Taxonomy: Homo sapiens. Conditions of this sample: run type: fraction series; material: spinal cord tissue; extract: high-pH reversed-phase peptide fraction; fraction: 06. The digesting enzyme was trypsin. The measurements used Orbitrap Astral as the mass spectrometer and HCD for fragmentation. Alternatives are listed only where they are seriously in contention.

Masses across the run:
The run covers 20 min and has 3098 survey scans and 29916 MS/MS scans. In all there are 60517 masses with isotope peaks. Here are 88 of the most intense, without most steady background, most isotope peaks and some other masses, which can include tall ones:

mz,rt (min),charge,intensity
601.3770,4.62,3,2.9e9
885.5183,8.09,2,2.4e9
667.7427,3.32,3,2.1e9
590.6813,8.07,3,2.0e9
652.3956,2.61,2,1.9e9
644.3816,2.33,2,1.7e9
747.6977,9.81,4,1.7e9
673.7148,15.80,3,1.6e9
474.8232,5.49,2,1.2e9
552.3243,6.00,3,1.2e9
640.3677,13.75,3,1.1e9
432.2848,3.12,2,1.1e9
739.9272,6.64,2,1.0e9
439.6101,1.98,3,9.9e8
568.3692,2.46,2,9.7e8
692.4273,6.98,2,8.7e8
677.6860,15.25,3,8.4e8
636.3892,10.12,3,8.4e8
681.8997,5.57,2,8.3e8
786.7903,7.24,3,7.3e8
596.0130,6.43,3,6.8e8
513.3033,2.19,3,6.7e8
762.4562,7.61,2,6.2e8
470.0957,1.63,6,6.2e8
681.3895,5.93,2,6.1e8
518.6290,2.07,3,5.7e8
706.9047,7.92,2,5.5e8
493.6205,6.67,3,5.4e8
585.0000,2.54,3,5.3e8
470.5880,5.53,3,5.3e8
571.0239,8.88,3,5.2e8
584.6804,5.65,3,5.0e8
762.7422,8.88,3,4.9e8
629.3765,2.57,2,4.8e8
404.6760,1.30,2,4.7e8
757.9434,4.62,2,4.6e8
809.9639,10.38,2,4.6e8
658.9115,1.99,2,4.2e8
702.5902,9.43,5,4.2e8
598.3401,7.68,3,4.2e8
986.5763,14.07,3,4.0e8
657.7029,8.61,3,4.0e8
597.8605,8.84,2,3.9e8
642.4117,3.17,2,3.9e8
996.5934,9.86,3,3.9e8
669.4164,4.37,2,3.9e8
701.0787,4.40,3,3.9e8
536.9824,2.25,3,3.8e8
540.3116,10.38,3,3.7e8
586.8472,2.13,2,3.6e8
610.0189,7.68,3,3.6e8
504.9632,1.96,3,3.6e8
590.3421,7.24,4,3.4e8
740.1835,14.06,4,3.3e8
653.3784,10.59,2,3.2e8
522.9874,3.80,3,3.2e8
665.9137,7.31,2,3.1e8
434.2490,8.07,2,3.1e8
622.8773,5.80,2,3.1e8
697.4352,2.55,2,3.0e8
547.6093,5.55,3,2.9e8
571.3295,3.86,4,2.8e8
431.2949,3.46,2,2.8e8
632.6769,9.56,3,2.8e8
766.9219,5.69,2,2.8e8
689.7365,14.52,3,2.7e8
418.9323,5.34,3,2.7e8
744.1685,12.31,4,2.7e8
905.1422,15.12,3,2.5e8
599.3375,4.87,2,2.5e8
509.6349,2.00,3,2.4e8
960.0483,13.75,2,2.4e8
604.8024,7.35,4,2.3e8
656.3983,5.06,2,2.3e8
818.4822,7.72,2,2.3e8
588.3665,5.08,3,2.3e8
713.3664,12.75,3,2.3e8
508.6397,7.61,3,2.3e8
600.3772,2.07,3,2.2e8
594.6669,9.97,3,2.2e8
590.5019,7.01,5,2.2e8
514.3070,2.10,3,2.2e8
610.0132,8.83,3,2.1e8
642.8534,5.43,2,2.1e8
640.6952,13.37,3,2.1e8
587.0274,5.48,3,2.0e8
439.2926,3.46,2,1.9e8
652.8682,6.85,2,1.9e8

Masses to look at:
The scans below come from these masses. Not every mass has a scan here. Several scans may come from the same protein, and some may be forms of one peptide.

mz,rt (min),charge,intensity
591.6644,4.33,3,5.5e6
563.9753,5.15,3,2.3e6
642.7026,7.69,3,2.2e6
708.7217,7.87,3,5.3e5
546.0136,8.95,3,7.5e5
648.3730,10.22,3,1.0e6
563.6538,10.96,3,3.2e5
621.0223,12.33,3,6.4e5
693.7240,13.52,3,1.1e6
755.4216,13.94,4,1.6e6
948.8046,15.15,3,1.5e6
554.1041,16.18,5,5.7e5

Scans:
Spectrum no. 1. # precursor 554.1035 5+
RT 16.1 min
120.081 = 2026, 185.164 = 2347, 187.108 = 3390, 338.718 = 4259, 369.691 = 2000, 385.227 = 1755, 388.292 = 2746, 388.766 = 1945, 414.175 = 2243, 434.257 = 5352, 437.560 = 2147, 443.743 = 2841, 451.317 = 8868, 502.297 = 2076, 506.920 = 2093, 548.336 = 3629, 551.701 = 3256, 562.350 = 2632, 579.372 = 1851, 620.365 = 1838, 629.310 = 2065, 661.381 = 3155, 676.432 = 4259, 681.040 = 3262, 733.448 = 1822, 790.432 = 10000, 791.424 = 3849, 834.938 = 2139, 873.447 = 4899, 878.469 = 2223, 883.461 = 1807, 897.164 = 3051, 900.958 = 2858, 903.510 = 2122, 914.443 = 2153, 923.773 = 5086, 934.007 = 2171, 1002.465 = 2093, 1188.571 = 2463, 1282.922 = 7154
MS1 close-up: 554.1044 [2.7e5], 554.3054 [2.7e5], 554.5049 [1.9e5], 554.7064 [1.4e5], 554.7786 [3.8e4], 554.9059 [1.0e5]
Proposed sequence: [+304.2071]-ELNELVSAIEEHFFQPQK[+304.2071]
ID confidence: 0.90
From: Phosphopentomutase (PGM2, Q96G03)
Ions assigned: {"790.432": "b4", "451.317": "y1", "434.257": "b1", "338.718": "y3^2", "676.432": "y3", "661.381": "b3", "562.350": "y2-NH3", "414.175": "int(EHF)", "834.938": "b12^2", "903.510": "b5", "120.081": "F immonium", "579.372": "y2"}

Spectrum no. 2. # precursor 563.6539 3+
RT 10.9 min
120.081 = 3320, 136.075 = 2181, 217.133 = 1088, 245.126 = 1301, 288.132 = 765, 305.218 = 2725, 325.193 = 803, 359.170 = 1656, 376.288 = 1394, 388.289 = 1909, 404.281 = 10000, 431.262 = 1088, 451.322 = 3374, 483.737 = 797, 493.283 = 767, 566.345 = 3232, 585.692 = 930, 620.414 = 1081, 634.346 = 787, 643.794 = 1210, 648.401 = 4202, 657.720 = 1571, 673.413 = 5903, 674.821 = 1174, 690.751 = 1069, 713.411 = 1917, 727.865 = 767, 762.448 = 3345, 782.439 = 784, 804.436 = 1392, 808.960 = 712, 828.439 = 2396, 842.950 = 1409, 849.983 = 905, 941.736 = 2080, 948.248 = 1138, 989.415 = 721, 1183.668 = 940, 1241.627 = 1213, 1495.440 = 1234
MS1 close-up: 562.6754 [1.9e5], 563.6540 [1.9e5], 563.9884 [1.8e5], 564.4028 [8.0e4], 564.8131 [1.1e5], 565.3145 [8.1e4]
Proposed sequence: [+304.2071]-VPFNVDFDK[+304.2071]
ID confidence: 0.99
From: E3 ubiquitin-protein ligase RNF213 (RNF213, Q63HN8)
Ions assigned: {"404.281": "b1", "648.401": "b3", "451.322": "y1", "762.448": "b4", "120.081": "F immonium", "566.345": "y2", "828.439": "y4", "713.411": "y3", "359.170": "int(PFN)", "376.288": "a1", "245.126": "int(PF)", "217.133": "int(PF-CO)"}

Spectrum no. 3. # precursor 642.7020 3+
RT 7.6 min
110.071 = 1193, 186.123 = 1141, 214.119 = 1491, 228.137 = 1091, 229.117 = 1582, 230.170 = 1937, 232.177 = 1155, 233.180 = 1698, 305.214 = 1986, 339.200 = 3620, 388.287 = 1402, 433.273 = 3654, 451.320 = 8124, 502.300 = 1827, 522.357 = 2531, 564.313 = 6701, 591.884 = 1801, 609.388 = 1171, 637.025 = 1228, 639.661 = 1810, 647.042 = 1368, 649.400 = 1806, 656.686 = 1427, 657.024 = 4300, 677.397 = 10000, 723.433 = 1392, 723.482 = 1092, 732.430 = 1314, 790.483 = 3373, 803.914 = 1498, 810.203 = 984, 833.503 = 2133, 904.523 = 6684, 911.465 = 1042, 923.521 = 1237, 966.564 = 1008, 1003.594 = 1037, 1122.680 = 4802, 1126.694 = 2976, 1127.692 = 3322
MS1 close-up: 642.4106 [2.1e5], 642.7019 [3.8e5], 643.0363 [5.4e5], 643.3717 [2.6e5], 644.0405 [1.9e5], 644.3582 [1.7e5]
Proposed sequence: [+304.2071]-QMLLNVEANSAK[+304.2071]
ID confidence: 0.99
From: Fibronectin type III and SPRY domain-containing protein 1 (FSD1, Q9BTV5)
Ions assigned: {"677.397": "b3", "451.320": "y1", "564.313": "b2", "904.523": "b5", "433.273": "b1", "790.483": "b4", "522.357": "y2", "305.214": "intact tag", "649.400": "a3", "229.117": "int(VE)", "214.119": "int(NV)", "723.433": "y4", "637.025": "precursor-NH3^3", "609.388": "y3", "186.123": "int(NV-CO)", "1003.594": "b6"}

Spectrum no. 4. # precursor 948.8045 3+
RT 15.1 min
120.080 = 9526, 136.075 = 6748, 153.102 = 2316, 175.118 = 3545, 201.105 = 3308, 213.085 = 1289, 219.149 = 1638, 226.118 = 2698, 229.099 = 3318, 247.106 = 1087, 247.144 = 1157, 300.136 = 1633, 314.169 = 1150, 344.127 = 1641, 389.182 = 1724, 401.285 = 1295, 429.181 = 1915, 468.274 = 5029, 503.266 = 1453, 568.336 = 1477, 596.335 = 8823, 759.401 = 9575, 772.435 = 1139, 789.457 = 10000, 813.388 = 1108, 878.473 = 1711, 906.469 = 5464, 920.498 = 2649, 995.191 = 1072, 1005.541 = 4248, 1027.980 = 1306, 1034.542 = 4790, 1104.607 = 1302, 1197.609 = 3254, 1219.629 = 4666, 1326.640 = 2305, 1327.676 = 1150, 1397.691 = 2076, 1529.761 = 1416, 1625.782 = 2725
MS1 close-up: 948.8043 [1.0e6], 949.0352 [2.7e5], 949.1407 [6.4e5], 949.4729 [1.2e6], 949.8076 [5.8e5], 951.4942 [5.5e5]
Proposed sequence: [+304.2071]-YQYFVVDPMAEYNMPQYILR
ID confidence: 0.99
From: Receptor-type tyrosine-protein phosphatase S (PTPRS, Q13332) (or a close relative)
Ions assigned: {"789.457": "y6", "759.401": "b3", "120.080": "F immonium", "596.335": "b2", "136.075": "Y immonium", "906.469": "b4", "468.274": "b1", "1034.542": "y8", "1219.629": "b7", "1005.541": "b5", "175.118": "y1", "229.099": "int(PM)", "201.105": "int(PM-CO)", "1197.609": "y9", "1625.782": "y13", "226.118": "int(PQ)", "920.498": "y7", "1326.640": "y10", "1397.691": "y11", "429.181": "int(PMAE)", "389.182": "int(PQY)", "878.473": "a4", "344.127": "int(DPM)", "219.149": "int(FV-CO)", "300.136": "int(PMA)", "568.336": "a2", "1104.607": "b6", "401.285": "y3", "213.085": "int(DP)", "247.144": "int(FV)", "314.169": "int(VVD)", "772.435": "y6-NH3", "813.388": "y13^2"}

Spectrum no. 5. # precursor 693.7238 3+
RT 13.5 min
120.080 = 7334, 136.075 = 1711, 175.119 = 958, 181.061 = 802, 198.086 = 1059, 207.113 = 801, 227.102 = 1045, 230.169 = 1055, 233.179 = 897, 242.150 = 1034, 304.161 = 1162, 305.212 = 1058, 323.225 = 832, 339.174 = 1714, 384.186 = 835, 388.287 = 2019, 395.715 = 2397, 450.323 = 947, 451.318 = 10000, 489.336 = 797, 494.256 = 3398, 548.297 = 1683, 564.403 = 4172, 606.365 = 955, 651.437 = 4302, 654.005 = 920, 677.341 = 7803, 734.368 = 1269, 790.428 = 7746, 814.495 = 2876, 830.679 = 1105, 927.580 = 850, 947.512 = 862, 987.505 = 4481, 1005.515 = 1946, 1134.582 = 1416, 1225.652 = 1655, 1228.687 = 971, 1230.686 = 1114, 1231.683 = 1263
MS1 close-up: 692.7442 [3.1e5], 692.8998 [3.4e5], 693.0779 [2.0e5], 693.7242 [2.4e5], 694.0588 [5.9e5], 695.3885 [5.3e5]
Proposed sequence: [+304.2071]-NEEIQSFIYSLK[+304.2071]
ID confidence: 0.99
From: Fibronectin type III and SPRY domain-containing protein 1 (FSD1, Q9BTV5)
Ions assigned: {"451.318": "y1", "677.341": "b3", "790.428": "b4", "120.080": "F immonium", "987.505": "b6-H2O", "651.437": "y3", "564.403": "y2", "814.495": "y4", "1005.515": "b6", "136.075": "Y immonium", "548.297": "b2", "1134.582": "b7-H2O", "305.212": "intact tag", "242.150": "int(IQ)", "927.580": "y5"}

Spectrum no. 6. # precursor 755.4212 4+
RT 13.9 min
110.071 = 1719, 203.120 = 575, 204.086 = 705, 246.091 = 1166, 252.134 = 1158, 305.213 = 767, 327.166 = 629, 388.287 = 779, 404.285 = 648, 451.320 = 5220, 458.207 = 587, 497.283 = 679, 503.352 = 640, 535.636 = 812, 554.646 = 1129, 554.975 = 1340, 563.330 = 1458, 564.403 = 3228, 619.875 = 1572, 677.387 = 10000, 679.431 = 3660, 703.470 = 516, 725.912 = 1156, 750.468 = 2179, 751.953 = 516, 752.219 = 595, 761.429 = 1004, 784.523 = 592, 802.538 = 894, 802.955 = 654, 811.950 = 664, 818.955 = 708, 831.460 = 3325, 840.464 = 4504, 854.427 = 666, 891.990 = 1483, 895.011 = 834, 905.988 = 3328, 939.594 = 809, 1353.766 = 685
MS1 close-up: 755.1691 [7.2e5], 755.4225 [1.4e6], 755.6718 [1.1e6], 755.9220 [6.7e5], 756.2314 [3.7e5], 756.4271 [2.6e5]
Proposed sequence: [+304.2071]-VVVTVHGEIDPATGMVMNLADLK[+304.2071] at M+1
ID confidence: 0.99
From: 6-pyruvoyl tetrahydrobiopterin synthase (PTS, Q03393)
Ions assigned: {"677.387": "b10^2", "451.320": "y1", "840.464": "b14^2", "679.431": "y3", "905.988": "b15^2", "831.460": "b14-H2O^2", "564.403": "y2", "750.468": "y4", "110.071": "H immonium", "619.875": "b9^2", "563.330": "b8^2", "246.091": "int(MN)", "725.912": "b11^2", "761.429": "b12^2", "802.538": "b5", "939.594": "b6", "305.213": "intact tag", "1353.766": "b10", "811.950": "b13^2", "802.955": "b13-H2O^2", "404.285": "b1", "503.352": "b2", "327.166": "int(PATG)", "784.523": "b5-H2O", "458.207": "int(PATGM)", "703.470": "b4"}

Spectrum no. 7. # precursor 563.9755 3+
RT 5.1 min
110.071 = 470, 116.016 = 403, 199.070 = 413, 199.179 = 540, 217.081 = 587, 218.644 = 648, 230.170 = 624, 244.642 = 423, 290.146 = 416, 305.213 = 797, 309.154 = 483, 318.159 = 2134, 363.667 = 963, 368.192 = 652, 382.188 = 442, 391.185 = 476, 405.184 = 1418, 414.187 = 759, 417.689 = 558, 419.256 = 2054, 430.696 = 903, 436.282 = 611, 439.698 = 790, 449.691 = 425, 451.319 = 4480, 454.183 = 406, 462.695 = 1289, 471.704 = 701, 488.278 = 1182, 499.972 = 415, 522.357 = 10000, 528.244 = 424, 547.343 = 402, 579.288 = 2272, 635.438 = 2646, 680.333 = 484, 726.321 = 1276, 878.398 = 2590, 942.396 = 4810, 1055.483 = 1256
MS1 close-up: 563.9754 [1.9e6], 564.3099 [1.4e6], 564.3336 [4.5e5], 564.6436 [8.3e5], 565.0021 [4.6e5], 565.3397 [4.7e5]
Proposed sequence: [+304.2071]-NC[+57.0215]M[+15.9949]TDLLAK[+304.2071]
ID confidence: 0.99
From: Receptor expression-enhancing protein 5 (REEP5, Q00765)
Ions assigned: {"522.357": "y2", "942.396": "b5", "451.319": "y1", "635.438": "y3", "878.398": "b5-CH4SO", "579.288": "b2", "419.256": "b1", "726.321": "b3", "1055.483": "b6", "305.213": "intact tag", "217.081": "int(TD)", "199.070": "int(TD-H2O)"}

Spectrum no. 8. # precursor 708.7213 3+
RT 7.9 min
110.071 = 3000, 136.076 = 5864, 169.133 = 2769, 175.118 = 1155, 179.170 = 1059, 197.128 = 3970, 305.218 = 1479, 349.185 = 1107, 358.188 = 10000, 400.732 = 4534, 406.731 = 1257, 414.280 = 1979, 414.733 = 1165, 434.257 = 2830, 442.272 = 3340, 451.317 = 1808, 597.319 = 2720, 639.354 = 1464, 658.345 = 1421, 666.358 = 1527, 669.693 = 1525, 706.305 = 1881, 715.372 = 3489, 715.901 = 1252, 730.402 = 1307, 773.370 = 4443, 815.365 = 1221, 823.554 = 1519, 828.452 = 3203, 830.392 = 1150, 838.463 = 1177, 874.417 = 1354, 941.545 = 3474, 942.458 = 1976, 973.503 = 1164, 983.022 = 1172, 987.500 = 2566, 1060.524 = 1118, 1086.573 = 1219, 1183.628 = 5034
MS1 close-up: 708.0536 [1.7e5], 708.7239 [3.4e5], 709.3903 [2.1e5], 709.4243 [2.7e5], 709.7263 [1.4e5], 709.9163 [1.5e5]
Proposed sequence: [+304.2071]-HSEGLLPVITPMAGNQR
ID confidence: 0.99
From: Sodium-coupled neutral amino acid transporter 3 (SLC38A3, Q99624)
Ions assigned: {"358.188": "b4^2", "1183.628": "y11", "773.370": "y7", "197.128": "int(PV)", "715.372": "b4", "941.545": "b6", "442.272": "b1", "828.452": "b5", "110.071": "H immonium", "169.133": "int(PV-CO)", "987.500": "y9", "414.280": "a1", "639.354": "int(PVITPM)", "658.345": "b3", "874.417": "y8", "1086.573": "y10", "414.733": "b5^2", "175.118": "y1", "349.185": "b4-H2O^2"}

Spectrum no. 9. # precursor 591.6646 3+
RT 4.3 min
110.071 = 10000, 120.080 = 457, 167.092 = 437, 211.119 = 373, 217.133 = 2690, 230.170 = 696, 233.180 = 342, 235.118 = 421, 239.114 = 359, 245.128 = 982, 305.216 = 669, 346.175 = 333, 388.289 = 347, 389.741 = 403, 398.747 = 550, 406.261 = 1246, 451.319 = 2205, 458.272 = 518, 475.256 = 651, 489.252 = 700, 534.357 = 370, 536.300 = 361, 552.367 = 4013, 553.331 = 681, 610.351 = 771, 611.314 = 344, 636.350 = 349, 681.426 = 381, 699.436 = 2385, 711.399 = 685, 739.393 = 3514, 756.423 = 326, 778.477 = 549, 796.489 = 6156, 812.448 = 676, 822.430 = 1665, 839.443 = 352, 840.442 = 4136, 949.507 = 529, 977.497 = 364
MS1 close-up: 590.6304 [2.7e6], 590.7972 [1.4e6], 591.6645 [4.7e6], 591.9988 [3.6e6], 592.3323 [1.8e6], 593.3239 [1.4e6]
Proposed sequence: [+304.2071]-TFGETHPFTK[+304.2071]
ID confidence: 0.99
From: Leukotriene A-4 hydrolase (LTA4H, P09960)
Ions assigned: {"110.071": "H immonium", "796.489": "y4", "840.442": "b5", "552.367": "y2", "739.393": "b4", "217.133": "int(PF-CO)", "699.436": "y3", "451.319": "y1", "822.430": "b5-H2O", "406.261": "b1", "245.128": "int(PF)", "610.351": "b3", "489.252": "b6^2", "711.399": "a4", "553.331": "b2", "812.448": "a5", "305.216": "intact tag", "398.747": "y4^2", "778.477": "y4-H2O", "949.507": "a6", "458.272": "y5-H2O^2", "120.080": "F immonium", "235.118": "int(HP)", "389.741": "y4-H2O^2", "681.426": "y3-H2O", "211.119": "int(TH-CO)", "534.357": "y2-H2O", "977.497": "b6", "239.114": "int(TH)", "611.314": "b8^2", "346.175": "int(PFT)"}

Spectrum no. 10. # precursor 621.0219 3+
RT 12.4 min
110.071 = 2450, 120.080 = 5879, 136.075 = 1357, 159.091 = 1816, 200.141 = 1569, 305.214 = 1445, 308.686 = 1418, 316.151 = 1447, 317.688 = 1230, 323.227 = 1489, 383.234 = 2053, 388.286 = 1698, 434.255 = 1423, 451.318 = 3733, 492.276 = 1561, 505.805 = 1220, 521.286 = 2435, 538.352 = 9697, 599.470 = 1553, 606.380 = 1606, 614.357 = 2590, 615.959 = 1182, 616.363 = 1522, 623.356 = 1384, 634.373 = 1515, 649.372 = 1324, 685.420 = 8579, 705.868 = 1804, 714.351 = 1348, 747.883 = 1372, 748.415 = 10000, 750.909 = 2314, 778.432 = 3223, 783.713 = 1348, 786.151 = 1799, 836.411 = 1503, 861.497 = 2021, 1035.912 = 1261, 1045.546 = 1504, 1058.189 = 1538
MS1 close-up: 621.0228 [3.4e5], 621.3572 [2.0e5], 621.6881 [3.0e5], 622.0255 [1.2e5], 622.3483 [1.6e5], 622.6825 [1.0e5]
Proposed sequence: [+304.2071]-ESLNIDSIFSK[+304.2071]
ID confidence: 0.99
From: Ubiquitin carboxyl-terminal hydrolase 54 (USP54, Q70EL1)
Ions assigned: {"748.415": "b4", "538.352": "y2", "685.420": "y3", "120.080": "F immonium", "451.318": "y1", "614.357": "y8^2", "521.286": "b2", "861.497": "b5", "606.380": "a3", "492.276": "y6-NH3^2", "616.363": "b3-H2O", "634.373": "b3", "1045.546": "b7-H2O", "316.151": "int(IDS)", "305.214": "intact tag", "434.255": "b1"}

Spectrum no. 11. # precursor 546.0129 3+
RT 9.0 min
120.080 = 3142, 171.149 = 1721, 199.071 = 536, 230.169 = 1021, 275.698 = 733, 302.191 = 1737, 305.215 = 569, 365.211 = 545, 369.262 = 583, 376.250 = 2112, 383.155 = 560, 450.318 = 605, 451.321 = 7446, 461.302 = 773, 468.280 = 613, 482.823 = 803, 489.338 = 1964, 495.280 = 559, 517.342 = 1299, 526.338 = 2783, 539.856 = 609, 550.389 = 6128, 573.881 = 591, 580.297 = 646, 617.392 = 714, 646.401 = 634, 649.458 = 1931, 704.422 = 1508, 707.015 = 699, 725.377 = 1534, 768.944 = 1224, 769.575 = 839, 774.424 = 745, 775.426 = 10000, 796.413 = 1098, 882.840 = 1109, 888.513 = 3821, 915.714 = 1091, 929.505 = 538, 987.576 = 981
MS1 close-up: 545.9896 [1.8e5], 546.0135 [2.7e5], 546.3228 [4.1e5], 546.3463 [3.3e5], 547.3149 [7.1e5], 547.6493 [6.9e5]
Proposed sequence: [+304.2071]-ALNGDLVVVK[+304.2071]
ID confidence: 0.99
From: DIS3-like exonuclease 2 (DIS3L2, Q8IYB7)
Ions assigned: {"775.426": "b5", "451.321": "y1", "550.389": "y2", "888.513": "b6", "376.250": "b1", "489.338": "b2", "649.458": "y3", "987.576": "b7", "275.698": "y2^2", "305.215": "intact tag"}

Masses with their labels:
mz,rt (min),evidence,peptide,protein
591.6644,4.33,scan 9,[+304.2071]-TFGETHPFTK[+304.2071],LTA4H
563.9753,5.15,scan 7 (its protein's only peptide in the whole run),[+304.2071]-NC[+57.0215]M[+15.9949]TDLLAK[+304.2071],REEP5 (rests on one peptide)
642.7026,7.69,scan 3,[+304.2071]-QMLLNVEANSAK[+304.2071],FSD1
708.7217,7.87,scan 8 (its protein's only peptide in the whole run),[+304.2071]-HSEGLLPVITPMAGNQR,SLC38A3 (rests on one peptide)
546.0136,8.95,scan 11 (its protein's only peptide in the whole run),[+304.2071]-ALNGDLVVVK[+304.2071],DIS3L2 (rests on one peptide)
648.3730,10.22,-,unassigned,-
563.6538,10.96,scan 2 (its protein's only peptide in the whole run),[+304.2071]-VPFNVDFDK[+304.2071],RNF213 (rests on one peptide)
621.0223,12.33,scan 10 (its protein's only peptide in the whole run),[+304.2071]-ESLNIDSIFSK[+304.2071],USP54 (rests on one peptide)
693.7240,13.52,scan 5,[+304.2071]-NEEIQSFIYSLK[+304.2071],FSD1
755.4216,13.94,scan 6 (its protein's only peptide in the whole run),[+304.2071]-VVVTVHGEIDPATGMVMNLADLK[+304.2071] at M+1,PTS (rests on one peptide)
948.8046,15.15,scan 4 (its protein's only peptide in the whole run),[+304.2071]-YQYFVVDPMAEYNMPQYILR,PTPRS (or a close relative) (rests on one peptide)
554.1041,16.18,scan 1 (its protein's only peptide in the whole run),[+304.2071]-ELNELVSAIEEHFFQPQK[+304.2071],PGM2 (rests on one peptide)

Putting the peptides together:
- Scans 3 and 5: 2 peptides of Fibronectin type III and SPRY domain-containing protein 1 (FSD1, Q9BTV5). These scans cover residues 19-42 of its 496 residues.